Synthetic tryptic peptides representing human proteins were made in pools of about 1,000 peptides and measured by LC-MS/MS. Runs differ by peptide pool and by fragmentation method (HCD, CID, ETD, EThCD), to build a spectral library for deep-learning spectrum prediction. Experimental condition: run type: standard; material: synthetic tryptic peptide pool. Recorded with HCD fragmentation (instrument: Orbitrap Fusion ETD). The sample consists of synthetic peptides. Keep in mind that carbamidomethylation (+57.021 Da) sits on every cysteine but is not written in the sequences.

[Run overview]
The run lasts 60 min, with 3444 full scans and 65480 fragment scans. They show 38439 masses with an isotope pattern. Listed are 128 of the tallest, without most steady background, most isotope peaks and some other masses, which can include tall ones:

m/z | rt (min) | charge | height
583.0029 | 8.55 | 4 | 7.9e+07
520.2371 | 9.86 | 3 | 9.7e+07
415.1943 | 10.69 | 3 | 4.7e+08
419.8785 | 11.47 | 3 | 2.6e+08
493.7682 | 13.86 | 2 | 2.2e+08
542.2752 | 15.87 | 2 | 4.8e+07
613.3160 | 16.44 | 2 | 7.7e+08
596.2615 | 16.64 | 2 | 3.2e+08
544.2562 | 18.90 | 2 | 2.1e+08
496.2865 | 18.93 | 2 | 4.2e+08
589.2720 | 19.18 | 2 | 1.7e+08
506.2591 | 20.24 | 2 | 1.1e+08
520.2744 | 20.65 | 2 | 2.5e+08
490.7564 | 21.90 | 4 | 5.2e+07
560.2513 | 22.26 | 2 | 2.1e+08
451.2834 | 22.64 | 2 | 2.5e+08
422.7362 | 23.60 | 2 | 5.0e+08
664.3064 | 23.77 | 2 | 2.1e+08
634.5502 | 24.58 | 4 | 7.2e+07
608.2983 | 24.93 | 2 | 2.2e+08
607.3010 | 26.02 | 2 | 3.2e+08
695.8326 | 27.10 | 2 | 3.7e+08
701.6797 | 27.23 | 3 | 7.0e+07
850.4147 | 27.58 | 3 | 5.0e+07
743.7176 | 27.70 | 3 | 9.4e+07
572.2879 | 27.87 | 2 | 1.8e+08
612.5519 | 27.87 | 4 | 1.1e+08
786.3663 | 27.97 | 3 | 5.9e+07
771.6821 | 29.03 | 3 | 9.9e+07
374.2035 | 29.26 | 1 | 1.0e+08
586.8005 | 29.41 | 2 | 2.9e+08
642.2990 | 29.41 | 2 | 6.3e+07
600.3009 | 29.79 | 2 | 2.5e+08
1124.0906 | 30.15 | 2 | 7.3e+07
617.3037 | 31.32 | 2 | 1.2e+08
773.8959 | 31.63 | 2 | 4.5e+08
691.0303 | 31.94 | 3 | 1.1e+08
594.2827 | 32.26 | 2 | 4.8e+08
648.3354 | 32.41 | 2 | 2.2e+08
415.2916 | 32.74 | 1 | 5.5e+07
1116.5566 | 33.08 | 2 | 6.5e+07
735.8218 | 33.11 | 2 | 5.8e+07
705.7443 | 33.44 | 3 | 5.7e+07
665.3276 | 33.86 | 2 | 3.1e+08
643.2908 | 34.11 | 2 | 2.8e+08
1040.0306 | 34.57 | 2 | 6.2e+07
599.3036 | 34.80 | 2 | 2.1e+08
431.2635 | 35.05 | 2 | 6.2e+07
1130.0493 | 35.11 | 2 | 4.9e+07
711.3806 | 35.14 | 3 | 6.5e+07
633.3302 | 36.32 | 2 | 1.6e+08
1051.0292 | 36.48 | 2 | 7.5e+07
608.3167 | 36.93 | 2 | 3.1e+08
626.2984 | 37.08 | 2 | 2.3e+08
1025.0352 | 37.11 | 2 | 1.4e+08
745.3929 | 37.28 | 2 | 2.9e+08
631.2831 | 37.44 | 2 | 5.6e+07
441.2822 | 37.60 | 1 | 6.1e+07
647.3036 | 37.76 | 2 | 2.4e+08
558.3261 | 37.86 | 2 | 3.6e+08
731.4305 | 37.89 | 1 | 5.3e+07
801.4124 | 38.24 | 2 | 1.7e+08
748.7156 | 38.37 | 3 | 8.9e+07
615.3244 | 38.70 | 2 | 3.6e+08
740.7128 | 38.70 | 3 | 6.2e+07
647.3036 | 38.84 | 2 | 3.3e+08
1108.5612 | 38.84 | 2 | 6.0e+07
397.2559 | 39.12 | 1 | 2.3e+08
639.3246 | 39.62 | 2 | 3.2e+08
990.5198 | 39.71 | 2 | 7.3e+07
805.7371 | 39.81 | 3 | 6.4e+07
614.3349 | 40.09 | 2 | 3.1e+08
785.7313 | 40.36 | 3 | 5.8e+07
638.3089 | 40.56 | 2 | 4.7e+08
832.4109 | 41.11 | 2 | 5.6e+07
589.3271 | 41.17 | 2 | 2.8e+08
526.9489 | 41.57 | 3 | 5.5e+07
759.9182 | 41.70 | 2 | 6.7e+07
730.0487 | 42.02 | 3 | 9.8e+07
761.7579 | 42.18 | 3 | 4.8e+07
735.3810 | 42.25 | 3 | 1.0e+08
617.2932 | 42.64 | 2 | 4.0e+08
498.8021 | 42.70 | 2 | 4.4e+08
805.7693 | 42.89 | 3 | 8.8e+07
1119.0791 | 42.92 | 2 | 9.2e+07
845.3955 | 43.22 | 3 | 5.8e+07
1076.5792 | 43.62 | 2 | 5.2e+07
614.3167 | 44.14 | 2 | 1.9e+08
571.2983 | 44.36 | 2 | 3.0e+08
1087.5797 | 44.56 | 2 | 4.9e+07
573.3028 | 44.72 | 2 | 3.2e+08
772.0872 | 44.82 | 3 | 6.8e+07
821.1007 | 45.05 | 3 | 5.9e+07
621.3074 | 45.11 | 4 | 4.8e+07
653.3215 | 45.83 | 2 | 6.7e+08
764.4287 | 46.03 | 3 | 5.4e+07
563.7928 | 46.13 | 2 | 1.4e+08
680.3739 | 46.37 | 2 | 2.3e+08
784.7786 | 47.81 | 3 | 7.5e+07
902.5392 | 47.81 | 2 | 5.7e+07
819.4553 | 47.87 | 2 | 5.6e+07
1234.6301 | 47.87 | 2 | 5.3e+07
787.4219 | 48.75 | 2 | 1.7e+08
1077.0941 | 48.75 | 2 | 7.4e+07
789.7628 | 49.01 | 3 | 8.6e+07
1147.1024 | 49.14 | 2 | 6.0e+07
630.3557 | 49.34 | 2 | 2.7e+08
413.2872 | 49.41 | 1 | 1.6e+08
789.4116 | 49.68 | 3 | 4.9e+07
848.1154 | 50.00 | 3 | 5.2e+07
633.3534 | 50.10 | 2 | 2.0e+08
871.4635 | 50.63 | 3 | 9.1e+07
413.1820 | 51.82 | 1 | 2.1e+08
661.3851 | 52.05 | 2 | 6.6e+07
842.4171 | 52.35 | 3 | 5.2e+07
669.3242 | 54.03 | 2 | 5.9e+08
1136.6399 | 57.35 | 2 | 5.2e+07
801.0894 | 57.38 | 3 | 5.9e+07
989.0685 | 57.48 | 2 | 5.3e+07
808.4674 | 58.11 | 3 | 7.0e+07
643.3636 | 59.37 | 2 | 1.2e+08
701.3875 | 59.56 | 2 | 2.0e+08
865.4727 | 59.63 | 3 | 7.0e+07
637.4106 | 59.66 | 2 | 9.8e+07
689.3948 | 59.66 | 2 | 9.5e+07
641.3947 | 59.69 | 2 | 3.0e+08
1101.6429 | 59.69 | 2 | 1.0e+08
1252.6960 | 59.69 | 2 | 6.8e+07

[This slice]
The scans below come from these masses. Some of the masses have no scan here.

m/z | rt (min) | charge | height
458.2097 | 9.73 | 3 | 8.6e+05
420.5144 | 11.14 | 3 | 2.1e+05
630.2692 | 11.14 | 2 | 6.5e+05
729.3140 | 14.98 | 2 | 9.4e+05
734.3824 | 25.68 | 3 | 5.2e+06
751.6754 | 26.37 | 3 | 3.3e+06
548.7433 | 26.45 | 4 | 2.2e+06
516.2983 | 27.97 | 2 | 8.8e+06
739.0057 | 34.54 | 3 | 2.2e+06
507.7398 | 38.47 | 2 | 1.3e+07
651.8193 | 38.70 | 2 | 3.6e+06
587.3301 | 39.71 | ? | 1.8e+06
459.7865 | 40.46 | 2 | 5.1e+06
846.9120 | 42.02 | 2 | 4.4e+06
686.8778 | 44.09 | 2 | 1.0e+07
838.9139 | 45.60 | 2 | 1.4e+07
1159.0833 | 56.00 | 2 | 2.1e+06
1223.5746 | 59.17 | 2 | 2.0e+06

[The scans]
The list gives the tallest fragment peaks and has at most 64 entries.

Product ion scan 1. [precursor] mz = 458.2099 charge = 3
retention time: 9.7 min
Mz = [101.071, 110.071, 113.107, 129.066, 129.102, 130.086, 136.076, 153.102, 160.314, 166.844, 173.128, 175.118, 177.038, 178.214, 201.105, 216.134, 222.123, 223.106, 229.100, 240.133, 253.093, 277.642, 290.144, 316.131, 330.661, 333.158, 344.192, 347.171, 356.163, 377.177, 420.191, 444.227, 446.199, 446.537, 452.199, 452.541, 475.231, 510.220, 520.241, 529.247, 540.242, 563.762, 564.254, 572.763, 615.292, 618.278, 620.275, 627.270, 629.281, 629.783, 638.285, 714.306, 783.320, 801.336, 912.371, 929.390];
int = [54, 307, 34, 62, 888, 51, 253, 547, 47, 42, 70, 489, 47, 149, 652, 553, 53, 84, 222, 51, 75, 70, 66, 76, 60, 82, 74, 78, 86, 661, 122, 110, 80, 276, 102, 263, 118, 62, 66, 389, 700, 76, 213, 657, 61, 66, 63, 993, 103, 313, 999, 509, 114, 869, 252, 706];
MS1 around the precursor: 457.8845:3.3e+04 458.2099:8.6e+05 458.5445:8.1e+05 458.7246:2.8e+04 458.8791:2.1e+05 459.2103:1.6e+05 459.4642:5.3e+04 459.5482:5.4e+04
Interpreted peaks:
101.071 immonium Q
136.076 immonium Y
175.118 y1
201.105 a2
216.134 SK internal
229.100 b2
277.642 b5-18^2
290.144 y2
316.131 b3
344.192 SKQ internal
347.171 MSK internal
377.177 y3
444.227 b4
452.199 precursor-18^3
475.231 MSKQ internal
520.241 y9-18^2
529.247 y9^2
540.242 y4
563.762 y10-18^2
564.254 y10-17^2
572.763 y10^2
627.270 y5
629.281 y11-18^2
638.285 y11^2
714.306 y6
783.320 y7-18
801.336 y7
912.371 y8-17
929.390 y8
Rank 1: PMSKQSSSYSDR
Reliability: 99%
Not ruled out: nothing close

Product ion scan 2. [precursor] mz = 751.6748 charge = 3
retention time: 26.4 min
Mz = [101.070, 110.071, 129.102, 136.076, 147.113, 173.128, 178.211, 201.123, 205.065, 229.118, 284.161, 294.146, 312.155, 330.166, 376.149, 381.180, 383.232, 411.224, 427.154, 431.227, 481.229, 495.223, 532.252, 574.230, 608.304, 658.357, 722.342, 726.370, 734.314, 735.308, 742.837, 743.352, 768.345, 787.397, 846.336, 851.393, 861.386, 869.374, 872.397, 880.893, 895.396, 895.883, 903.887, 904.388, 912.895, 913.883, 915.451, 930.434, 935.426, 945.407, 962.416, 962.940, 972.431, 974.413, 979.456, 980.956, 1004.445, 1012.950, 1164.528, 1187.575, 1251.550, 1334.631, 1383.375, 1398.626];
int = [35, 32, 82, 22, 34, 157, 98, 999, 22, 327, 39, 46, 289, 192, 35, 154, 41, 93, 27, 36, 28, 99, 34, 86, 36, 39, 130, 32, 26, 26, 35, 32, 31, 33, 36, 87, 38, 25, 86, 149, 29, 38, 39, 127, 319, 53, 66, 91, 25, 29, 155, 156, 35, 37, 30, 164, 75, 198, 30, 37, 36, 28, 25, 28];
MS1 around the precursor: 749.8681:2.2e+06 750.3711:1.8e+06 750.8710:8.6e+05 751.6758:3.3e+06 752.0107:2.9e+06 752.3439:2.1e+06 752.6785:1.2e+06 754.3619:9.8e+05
Interpreted peaks:
101.070 immonium Q
110.071 immonium H
129.102 y1-18
147.113 y1
201.123 a2
229.118 b2
294.146 y2
312.155 b3-18
330.166 b3
381.180 y3
411.224 b4-18
427.154 SSDH internal
431.227 y4-64
481.229 y8-18^2
495.223 y4
608.304 y5
658.357 y6-64
722.342 y6
768.345 y13^2
787.397 y7-64
851.393 y7
869.374 y15^2
880.893 y16-64^2
903.887 y16-18^2
904.388 y16-17^2
912.895 y16^2
915.451 y8-64
930.434 y17-64^2
962.416 y17^2
979.456 y8
980.956 y18-64^2
1004.445 y18-17^2
1012.950 y18^2
1164.528 y10
1187.575 y11-64
1251.550 y11
1334.631 y12-64
1398.626 y12
Rank 1: DLTVSSDHFSGQQENLNSM[Oxidation]K
Reliability: 99%
Not ruled out: nothing close

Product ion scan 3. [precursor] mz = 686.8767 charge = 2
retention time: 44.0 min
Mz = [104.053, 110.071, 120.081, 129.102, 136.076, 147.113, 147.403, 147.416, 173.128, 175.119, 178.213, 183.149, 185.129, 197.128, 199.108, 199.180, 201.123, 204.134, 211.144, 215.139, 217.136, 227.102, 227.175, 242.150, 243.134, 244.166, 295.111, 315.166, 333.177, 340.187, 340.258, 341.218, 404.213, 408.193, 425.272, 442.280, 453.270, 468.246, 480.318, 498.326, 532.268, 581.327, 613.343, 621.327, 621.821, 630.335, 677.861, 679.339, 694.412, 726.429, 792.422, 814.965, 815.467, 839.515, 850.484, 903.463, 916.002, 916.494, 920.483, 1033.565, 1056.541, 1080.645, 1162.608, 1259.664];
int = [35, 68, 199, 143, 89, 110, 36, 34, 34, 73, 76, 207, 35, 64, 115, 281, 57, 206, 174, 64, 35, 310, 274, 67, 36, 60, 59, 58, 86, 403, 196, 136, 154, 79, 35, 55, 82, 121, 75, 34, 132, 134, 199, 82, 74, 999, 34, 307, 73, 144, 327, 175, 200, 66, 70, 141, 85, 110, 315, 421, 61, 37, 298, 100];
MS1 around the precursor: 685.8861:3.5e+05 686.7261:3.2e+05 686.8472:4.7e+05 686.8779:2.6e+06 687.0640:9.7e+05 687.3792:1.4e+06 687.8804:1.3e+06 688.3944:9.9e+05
Interpreted peaks:
120.081 immonium F
129.102 y1-18
147.113 y1
183.149 a2
199.108 PE-28 internal
204.134 y2
211.144 b2
215.139 EL-28 internal
227.102 PE internal
242.150 LQ internal
243.134 EL internal
315.166 y3-18
333.177 y3
340.187 b3
404.213 y4
425.272 a4
453.270 b4
468.246 PELQ internal
532.268 y5
581.327 b5
621.327 y11-18^2
621.821 y11-17^2
630.335 y11^2
679.339 y6
694.412 b6
792.422 y7
903.463 y8-17
920.483 y8
1033.565 y9
1162.608 y10
1259.664 y11
Rank 1: LPELQLFQAEGK
Reliability: 99%
Not ruled out: nothing close

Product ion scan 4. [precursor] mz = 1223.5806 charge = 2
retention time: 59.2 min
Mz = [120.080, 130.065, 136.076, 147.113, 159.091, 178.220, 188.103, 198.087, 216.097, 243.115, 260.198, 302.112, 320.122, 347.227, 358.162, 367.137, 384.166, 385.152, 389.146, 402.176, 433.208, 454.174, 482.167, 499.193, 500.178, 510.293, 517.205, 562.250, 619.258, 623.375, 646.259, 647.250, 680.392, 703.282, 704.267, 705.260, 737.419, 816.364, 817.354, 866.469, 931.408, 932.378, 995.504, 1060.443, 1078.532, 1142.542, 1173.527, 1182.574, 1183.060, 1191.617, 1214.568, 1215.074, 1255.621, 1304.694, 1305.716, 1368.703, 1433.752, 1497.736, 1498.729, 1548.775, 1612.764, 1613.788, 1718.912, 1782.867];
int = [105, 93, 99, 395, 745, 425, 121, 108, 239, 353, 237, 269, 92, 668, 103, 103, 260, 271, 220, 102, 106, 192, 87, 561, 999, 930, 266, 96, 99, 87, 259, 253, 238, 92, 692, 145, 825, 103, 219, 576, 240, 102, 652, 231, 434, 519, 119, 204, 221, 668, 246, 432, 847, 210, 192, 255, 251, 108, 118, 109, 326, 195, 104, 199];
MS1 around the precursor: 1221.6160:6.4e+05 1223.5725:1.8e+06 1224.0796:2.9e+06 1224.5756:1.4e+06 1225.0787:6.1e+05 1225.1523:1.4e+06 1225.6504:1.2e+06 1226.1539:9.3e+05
Interpreted peaks:
120.080 immonium F
136.076 immonium Y
147.113 y1
159.091 immonium W
188.103 a2
198.087 b2-18
216.097 b2
260.198 y2
302.112 WD internal
320.122 DFG internal
347.227 y3
358.162 LDE internal
384.166 b3-18
385.152 b3-17
389.146 SWD internal
402.176 b3
433.208 DFGL internal
499.193 b4-18
500.178 b4-17
510.293 y4
517.205 b4
623.375 y5
646.259 b5-18
647.250 b5-17
680.392 y6
703.282 b6-18
704.267 b6-17
705.260 b6-17 M+1
737.419 y7
816.364 b7-18
817.354 b7-17
866.469 y8
931.408 b8-18
932.378 b8-17
995.504 y9
1060.443 b9-18
1078.532 y10-64
1142.542 y10
1173.527 b10-18
1191.617 y11-64
1214.568 precursor-18^2
1215.074 precursor-17^2
1255.621 y11
1304.694 y12-64
1305.716 y12-64 M+1
1368.703 y12
1433.752 y13-64
1497.736 y13
1498.729 y13 M+1
1548.775 y14-64
1612.764 y14
1613.788 y14 M+1
1782.867 y16
Rank 1: QSWDFGLDEILM[Oxidation]EEGGIYSLK
Reliability: 99%
Not ruled out: nothing close

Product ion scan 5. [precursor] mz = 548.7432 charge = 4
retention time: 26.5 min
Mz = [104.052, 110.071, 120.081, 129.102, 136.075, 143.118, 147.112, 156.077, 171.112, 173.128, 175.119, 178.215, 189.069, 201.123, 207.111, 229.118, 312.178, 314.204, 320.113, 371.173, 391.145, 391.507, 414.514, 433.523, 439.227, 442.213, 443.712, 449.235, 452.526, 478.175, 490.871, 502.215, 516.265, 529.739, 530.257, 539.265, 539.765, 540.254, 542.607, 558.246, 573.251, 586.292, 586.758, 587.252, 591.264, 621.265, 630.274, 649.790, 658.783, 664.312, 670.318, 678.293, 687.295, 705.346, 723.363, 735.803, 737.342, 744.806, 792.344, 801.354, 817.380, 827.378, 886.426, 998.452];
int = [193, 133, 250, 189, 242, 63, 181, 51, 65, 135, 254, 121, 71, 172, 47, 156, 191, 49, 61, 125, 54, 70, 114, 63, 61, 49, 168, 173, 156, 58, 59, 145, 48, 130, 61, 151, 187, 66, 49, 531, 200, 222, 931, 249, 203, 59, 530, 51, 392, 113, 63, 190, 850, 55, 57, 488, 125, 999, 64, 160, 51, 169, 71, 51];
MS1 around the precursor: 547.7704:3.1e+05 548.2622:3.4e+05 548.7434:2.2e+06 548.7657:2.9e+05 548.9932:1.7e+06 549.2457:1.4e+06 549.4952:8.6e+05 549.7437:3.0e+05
Interpreted peaks:
104.052 immonium M
110.071 immonium H
136.075 immonium Y
173.128 SL-28 internal
175.119 y1
189.069 b2
201.123 SL internal
229.118 LD internal
312.178 y2
314.204 SLL internal
320.113 b3
391.145 b4
391.507 y10^3
443.712 y6^2
449.235 y3
478.175 b5
529.739 y8^2
558.246 y9^2
573.251 b6-18
586.292 y4
586.758 y10^2
587.252 y10^2 M+1
591.264 b6
621.265 y11-18^2
630.274 y11^2
658.783 y12^2
678.293 y13-18^2
687.295 y13^2
723.363 y5
735.803 y14-18^2
744.806 y14^2
792.344 y15-18^2
801.354 y15^2
886.426 y6
Rank 1: MGMASLLDGGSGGGDYHHHHR
Reliability: 99%
Not ruled out: nothing close

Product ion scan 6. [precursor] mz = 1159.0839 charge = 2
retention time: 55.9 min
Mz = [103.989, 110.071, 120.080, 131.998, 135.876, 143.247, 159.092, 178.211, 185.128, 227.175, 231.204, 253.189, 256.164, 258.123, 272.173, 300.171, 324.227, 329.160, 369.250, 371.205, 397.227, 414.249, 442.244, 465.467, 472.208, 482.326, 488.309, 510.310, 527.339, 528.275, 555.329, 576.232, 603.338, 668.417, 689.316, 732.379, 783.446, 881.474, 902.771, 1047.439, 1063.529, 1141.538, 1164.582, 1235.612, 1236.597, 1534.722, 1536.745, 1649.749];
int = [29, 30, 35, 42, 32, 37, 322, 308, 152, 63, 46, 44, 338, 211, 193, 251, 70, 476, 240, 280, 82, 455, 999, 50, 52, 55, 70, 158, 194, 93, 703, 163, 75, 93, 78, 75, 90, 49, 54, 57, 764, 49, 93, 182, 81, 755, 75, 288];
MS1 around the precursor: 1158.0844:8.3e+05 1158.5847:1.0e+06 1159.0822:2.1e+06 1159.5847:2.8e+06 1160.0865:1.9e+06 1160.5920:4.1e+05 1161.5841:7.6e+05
Interpreted peaks:
120.080 immonium F
159.092 immonium W
185.128 b2
227.175 LI internal
256.164 b3
258.123 AW internal
272.173 WL-28 internal
300.171 WL internal
329.160 AAW internal
371.205 AWL internal
414.249 a4
442.244 b4
472.208 PSDAT internal
488.309 y4
527.339 a5
528.275 WLID internal
555.329 b5
576.232 PSFED internal
603.338 y5
668.417 b6
689.316 PSFEDL internal
732.379 y6
783.446 b7
1063.529 y9
1164.582 y10
1235.612 y11
1236.597 y11 M+1
1534.722 y14
1649.749 y15
Rank 1: IAAWLIDPSDATPSFEDLVEK
Reliability: 99%
Not ruled out: nothing close

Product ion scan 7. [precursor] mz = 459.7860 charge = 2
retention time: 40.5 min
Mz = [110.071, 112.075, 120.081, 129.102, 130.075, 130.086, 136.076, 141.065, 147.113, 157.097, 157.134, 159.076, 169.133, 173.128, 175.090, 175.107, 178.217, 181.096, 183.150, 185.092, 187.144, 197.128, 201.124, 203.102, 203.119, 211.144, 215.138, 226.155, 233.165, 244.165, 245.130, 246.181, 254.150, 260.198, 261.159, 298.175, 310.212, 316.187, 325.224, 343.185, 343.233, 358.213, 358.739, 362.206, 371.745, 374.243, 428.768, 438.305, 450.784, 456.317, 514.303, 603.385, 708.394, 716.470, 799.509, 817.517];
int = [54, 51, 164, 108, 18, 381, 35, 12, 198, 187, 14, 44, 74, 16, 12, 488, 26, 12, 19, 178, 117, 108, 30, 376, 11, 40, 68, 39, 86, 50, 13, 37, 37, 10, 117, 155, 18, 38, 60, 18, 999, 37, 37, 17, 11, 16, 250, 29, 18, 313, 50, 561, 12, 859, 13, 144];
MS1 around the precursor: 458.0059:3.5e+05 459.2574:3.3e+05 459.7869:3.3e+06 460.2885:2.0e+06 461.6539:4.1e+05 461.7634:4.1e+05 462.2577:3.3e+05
Interpreted peaks:
120.081 immonium F
129.102 y1-18
130.086 y1-17
147.113 y1
169.133 PV-28 internal
175.107 a2
183.150 LP-28 internal
185.092 b2-18
187.144 TL-28 internal
197.128 PV internal
203.102 b2
211.144 LP internal
215.138 TL internal
233.165 LF-28 internal
246.181 y2
261.159 LF internal
298.175 b3-18
310.212 LPV internal
316.187 b3
325.224 y3-18
343.233 y3
358.213 FLP internal
358.739 y6^2
362.206 TLF internal
374.243 LFL internal
438.305 y4-18
450.784 precursor-18^2
456.317 y4
603.385 y5
716.470 y6
799.509 y7-18
817.517 y7
Rank 1: TTLFLPVK
Reliability: 99%
Not ruled out: nothing close

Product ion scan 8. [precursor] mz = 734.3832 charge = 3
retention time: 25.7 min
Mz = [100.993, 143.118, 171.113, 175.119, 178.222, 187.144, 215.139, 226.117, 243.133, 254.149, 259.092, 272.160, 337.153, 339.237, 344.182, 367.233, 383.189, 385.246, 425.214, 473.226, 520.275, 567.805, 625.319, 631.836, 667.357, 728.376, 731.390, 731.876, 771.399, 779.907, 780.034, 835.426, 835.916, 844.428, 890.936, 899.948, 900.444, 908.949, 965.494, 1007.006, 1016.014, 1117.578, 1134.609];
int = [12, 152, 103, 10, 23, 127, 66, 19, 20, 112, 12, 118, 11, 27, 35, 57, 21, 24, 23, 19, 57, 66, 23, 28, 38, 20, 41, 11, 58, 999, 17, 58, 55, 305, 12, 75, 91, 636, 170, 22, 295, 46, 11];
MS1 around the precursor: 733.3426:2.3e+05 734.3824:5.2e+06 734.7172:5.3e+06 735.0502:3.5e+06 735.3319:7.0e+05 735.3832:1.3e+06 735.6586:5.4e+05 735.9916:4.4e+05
Interpreted peaks:
143.118 a2
171.113 b2
175.119 y1
187.144 TI-28 internal
215.139 TI internal
226.117 PQ internal
243.133 IE internal
254.149 b3-18
259.092 EE internal
272.160 b3
344.182 TIE internal
367.233 b4-18
385.246 b4
425.214 PQAQ internal
473.226 TIEE internal
567.805 y9^2
625.319 b6-18
631.836 y10^2
667.357 y11^2
728.376 precursor-18^3
731.390 y12^2
771.399 y13-17^2
779.907 y13^2
835.426 y14-18^2
835.916 y14-17^2
844.428 y14^2
899.948 y15-18^2
900.444 y15-17^2
908.949 y15^2
965.494 y16^2
1007.006 y17-18^2
1016.014 y17^2
1117.578 y9-17
1134.609 y9
Rank 1: AVTIEEPQAQPQVSQTRYR
Reliability: 99%
Not ruled out: nothing close

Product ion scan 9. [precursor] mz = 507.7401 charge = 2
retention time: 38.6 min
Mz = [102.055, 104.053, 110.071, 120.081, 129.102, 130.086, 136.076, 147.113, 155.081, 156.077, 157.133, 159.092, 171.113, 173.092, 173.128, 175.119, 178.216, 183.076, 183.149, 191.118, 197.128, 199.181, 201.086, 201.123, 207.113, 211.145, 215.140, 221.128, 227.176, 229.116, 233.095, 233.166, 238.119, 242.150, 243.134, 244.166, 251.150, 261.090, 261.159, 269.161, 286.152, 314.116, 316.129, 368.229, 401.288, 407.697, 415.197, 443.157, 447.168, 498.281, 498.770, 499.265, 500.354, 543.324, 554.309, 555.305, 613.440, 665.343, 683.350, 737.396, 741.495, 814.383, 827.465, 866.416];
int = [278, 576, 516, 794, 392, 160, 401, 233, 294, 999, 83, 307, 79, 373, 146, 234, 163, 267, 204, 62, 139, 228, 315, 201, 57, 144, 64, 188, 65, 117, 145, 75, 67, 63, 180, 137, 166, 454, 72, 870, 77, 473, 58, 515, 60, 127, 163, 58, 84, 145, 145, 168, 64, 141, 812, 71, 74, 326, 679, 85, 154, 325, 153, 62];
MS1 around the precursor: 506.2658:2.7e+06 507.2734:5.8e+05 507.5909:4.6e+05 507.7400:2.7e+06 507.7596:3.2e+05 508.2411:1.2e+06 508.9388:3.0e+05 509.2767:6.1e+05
Interpreted peaks:
102.055 a1
104.053 immonium M
110.071 immonium H
156.077 y1
159.092 immonium W
173.092 a2
183.076 b2-18
201.086 b2
233.095 ME-28 internal
251.150 y2-18
261.090 ME internal
269.161 y2
286.152 WV internal
314.116 b3-18
316.129 EW internal
368.229 y3
407.697 y6^2
415.197 EWV internal
443.157 b4-18
447.168 MEW internal
554.309 y4
555.305 y4 M+1
665.343 y5-18
683.350 y5
814.383 y6
Rank 1: EAMEWVIH
Reliability: 99%
Not ruled out: nothing close

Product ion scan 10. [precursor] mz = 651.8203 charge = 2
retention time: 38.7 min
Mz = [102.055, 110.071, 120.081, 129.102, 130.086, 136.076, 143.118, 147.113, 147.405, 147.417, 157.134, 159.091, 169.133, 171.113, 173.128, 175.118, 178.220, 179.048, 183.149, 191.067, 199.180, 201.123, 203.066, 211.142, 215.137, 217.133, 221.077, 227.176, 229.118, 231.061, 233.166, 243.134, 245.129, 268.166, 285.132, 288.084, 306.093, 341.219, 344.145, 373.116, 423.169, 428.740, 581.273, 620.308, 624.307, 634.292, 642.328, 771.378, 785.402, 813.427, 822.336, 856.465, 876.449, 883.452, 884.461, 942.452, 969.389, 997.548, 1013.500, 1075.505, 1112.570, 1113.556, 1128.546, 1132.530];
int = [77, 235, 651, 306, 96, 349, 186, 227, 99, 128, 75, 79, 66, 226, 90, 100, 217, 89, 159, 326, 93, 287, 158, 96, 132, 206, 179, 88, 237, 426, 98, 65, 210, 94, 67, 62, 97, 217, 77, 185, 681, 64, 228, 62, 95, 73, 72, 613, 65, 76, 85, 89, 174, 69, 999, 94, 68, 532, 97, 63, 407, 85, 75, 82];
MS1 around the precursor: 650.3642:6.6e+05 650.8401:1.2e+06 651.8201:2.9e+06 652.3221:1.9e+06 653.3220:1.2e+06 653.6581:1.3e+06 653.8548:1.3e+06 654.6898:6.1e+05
Interpreted peaks:
102.055 immonium E
143.118 a2
159.091 immonium W
171.113 b2
191.067 y2
288.084 y3-18
306.093 y3
344.145 LDD internal
642.328 b5
771.378 b6
856.465 a7
884.461 b7
997.548 b8
1112.570 b9
1113.556 b9 M+1
1132.530 y9
Rank 1: VAERWELLDDG
Reliability: 99%
Not ruled out: nothing close

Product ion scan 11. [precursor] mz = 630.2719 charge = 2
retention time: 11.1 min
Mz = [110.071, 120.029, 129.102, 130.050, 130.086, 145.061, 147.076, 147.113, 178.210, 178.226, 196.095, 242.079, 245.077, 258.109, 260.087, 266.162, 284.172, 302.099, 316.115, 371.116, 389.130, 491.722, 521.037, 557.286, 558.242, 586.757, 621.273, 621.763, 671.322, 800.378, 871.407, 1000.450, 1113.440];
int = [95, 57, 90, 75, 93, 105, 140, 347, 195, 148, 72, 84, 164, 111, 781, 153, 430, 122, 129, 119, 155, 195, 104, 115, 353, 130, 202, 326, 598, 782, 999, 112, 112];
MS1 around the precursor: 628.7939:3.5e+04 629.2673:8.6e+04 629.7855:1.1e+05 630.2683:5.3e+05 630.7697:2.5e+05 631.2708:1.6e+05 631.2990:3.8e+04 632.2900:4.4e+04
Interpreted peaks:
110.071 immonium H
129.102 y1-18
130.086 y1-17
145.061 b2
147.113 y1
242.079 b3-18
245.077 DE internal
260.087 b3
266.162 y2-18
284.172 y2
302.099 GDE internal
316.115 DEA internal
371.116 b4-18
389.130 b4
491.722 y8-18^2
557.286 y4
558.242 y9^2
586.757 y10^2
671.322 y5
800.378 y6
871.407 y7
1000.450 y8
Rank 1: SGDEAENCIHK
Reliability: 99%
Not ruled out: nothing close

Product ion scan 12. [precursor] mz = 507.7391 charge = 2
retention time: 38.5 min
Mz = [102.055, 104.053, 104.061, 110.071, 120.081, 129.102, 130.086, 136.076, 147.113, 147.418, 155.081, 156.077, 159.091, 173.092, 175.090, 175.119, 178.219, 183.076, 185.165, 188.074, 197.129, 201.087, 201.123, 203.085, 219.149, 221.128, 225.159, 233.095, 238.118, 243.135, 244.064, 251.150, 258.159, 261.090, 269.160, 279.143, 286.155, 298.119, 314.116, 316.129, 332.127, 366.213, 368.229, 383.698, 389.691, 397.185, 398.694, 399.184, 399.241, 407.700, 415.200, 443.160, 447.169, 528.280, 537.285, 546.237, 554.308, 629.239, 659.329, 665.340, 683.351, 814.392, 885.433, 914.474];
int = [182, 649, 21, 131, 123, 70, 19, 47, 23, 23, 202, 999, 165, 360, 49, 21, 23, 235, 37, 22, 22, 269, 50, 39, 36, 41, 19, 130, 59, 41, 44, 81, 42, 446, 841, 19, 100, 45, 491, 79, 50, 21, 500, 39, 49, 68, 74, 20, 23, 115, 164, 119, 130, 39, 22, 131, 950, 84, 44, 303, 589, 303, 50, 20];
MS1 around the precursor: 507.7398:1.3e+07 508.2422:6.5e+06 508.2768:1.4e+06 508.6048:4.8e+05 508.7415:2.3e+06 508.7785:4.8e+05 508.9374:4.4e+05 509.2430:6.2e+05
Same precursor as scan 9 and at about the same time. The peaks in common include that scan's b2, y1, y2, y3, y4, y5, y6 and y6^2.
Interpreted peaks:
102.055 a1
104.053 immonium M
110.071 immonium H
156.077 y1
159.091 immonium W
173.092 a2
175.090 AM-28 internal
183.076 b2-18
201.087 b2
203.085 AM internal
233.095 ME-28 internal
251.150 y2-18
258.159 WV-28 internal
261.090 ME internal
269.160 y2
286.155 WV internal
298.119 EW-18 internal
314.116 b3-18
316.129 EW internal
332.127 b3
368.229 y3
397.185 EWV-18 internal
398.694 y6-18^2
399.241 WVI internal
407.700 y6^2
415.200 EWV internal
443.160 b4-18
447.169 MEW internal
528.280 EWVI internal
546.237 MEWV internal
554.308 y4
629.239 b5-18
665.340 y5-18
683.351 y5
814.392 y6
885.433 y7
Rank 1: EAMEWVIH
Reliability: 99%
Not ruled out: nothing close

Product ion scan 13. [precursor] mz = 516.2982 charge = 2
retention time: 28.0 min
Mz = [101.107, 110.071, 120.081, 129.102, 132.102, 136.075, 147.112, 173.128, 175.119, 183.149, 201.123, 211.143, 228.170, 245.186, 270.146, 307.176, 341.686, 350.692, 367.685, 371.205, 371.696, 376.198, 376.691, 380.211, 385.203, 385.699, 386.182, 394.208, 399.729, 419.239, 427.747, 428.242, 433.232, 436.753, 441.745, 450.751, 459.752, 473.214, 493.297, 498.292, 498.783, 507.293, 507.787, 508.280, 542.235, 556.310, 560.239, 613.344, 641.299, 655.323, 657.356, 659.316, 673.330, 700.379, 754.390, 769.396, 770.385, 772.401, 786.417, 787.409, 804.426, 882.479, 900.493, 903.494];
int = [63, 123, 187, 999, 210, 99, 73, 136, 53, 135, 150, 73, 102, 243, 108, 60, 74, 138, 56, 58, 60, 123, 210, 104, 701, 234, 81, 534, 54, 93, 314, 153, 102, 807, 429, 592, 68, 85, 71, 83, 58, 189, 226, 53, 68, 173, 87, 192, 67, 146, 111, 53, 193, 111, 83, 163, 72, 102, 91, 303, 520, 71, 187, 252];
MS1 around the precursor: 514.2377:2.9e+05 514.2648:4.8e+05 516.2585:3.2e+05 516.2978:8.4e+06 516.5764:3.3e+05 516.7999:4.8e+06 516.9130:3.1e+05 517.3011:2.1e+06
Interpreted peaks:
101.107 a1
110.071 immonium H
120.081 immonium F
132.102 y1
173.128 SL-28 internal
201.123 SL internal
211.143 b2-17
228.170 b2
245.186 y2
307.176 b5^2
341.686 b6-18^2
350.692 b6^2
385.203 b7-18^2
385.699 b7-17^2
386.182 FTH internal
394.208 b7^2
441.745 b8-18^2
450.751 b8^2
473.214 FTHS internal
507.293 precursor-18^2
507.787 precursor-17^2
508.280 precursor-17^2 M+1
556.310 y5
613.344 b5
657.356 y6
700.379 b6
769.396 b7-18
770.385 b7-17
786.417 y7-18
787.409 b7
804.426 y7
882.479 b8-18
900.493 b8
903.494 y8
Rank 1: KVFTHSSLL
Reliability: 99%
Not ruled out: nothing close

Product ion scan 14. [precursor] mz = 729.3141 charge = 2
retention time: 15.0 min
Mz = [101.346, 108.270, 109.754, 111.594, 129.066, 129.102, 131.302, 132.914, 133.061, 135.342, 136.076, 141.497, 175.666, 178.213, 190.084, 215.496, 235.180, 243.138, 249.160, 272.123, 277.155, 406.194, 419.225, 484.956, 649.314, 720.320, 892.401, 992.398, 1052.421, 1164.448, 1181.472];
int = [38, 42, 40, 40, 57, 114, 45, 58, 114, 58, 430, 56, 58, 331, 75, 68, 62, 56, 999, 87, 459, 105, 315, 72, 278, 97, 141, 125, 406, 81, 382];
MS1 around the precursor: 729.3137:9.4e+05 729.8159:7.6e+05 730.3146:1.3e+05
Interpreted peaks:
133.061 y1
136.076 immonium Y
190.084 y2
249.160 a2
277.155 b2
406.194 b3
419.225 y4
649.314 y6
892.401 y8
1052.421 y9
1164.448 y10-17
1181.472 y10
Rank 1: LYECNETEKTGN
Reliability: 99%
Not ruled out: nothing close

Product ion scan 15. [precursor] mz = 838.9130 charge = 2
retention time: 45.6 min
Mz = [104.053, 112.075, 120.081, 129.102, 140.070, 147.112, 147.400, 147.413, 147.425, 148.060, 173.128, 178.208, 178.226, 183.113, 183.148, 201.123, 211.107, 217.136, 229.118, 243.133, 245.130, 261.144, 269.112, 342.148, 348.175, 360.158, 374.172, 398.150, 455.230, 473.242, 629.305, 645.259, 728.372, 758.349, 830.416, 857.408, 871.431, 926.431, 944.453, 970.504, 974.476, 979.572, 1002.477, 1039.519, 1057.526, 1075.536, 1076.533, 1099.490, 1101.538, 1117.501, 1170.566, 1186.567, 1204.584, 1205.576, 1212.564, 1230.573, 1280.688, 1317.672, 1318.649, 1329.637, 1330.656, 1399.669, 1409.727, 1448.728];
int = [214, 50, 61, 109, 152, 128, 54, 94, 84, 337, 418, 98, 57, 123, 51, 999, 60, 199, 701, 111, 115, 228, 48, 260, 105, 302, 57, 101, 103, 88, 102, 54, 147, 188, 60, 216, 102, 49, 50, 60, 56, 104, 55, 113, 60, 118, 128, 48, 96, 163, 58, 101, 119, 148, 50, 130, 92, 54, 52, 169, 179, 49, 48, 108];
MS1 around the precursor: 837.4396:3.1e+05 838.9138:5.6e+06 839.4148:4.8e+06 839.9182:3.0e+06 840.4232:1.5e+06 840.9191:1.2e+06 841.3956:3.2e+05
Interpreted peaks:
104.053 immonium M
148.060 y1
201.123 a2
211.107 b2-18
217.136 ML-28 internal
229.118 b2
243.133 y2-18
245.130 ML internal
261.144 y2
342.148 b3-18
348.175 y3
360.158 b3
374.172 MLE internal
455.230 b4-18
473.242 b4
830.416 precursor-17^2
974.476 y8
1057.526 y9-18
1075.536 y9
1076.533 y9 M+1
1099.490 b9-18
1117.501 b9
1186.567 y10-18
1204.584 y10
1205.576 y10 M+1
1212.564 b10-18
1230.573 b10
1317.672 y11
1329.637 b11
1330.656 b11 M+1
1399.669 b12-17
1448.728 y12
Rank 1: EVMLETYNHLVSLE
Reliability: 99%
Not ruled out: nothing close

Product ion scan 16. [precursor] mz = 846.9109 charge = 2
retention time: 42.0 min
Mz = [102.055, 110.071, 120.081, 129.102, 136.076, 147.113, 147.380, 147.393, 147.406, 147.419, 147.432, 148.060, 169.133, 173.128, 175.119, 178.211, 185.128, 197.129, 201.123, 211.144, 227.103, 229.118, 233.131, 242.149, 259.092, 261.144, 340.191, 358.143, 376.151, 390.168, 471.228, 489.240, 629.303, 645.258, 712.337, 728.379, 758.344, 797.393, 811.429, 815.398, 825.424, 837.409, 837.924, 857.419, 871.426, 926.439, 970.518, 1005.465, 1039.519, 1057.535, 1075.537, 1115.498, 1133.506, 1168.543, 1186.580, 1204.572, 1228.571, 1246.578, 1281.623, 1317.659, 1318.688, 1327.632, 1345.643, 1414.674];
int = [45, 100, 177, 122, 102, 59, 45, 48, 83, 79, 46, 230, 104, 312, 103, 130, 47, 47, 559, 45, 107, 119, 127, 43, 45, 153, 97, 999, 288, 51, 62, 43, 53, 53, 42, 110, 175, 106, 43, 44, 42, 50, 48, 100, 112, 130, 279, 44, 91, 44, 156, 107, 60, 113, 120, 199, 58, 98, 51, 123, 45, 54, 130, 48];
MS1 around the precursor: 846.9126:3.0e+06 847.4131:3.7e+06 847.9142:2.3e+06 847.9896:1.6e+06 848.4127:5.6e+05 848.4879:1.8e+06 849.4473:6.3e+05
Compared with scan 15, this peptide measures about 16.00 Da heavier. Recurring here: that scan's b2, y1, y2, y9, y10 and y11. Shifted by that mass: that scan's b3 to 376.151, b4 to 489.240, b9 to 1133.506, b10 to 1246.578, b11 to 1345.643.
Interpreted peaks:
102.055 a1
110.071 immonium H
136.076 immonium Y
148.060 y1
201.123 a2
229.118 b2
261.144 y2
358.143 b3-18
376.151 b3
390.168 M[Oxidation]LE internal
471.228 b4-18
489.240 b4
811.429 y7
1057.535 y9-18
1075.537 y9
1115.498 b9-18
1133.506 b9
1186.580 y10-18
1204.572 y10
1228.571 b10-18
1246.578 b10
1317.659 y11
1327.632 b11-18
1345.643 b11
1414.674 b12-18
Rank 1: EVM[Oxidation]LETYNHLVSLE
Reliability: 99%
Not ruled out: nothing close

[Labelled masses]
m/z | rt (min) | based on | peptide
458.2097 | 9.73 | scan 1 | PMSKQSSSYSDR
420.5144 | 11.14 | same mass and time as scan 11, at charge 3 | SGDEAENCIHK
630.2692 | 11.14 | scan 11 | SGDEAENCIHK
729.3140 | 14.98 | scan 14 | LYECNETEKTGN
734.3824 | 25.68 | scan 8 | AVTIEEPQAQPQVSQTRYR
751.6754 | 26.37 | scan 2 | DLTVSSDHFSGQQENLNSM[Oxidation]K
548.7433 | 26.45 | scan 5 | MGMASLLDGGSGGGDYHHHHR
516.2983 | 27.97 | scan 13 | KVFTHSSLL
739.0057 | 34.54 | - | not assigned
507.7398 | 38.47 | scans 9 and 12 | EAMEWVIH
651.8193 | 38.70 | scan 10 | VAERWELLDDG
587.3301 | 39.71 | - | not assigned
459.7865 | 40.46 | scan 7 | TTLFLPVK
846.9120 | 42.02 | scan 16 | EVM[Oxidation]LETYNHLVSLE
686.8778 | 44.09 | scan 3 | LPELQLFQAEGK
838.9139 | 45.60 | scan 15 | EVMLETYNHLVSLE
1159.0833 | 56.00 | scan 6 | IAAWLIDPSDATPSFEDLVEK
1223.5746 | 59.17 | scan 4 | QSWDFGLDEILM[Oxidation]EEGGIYSLK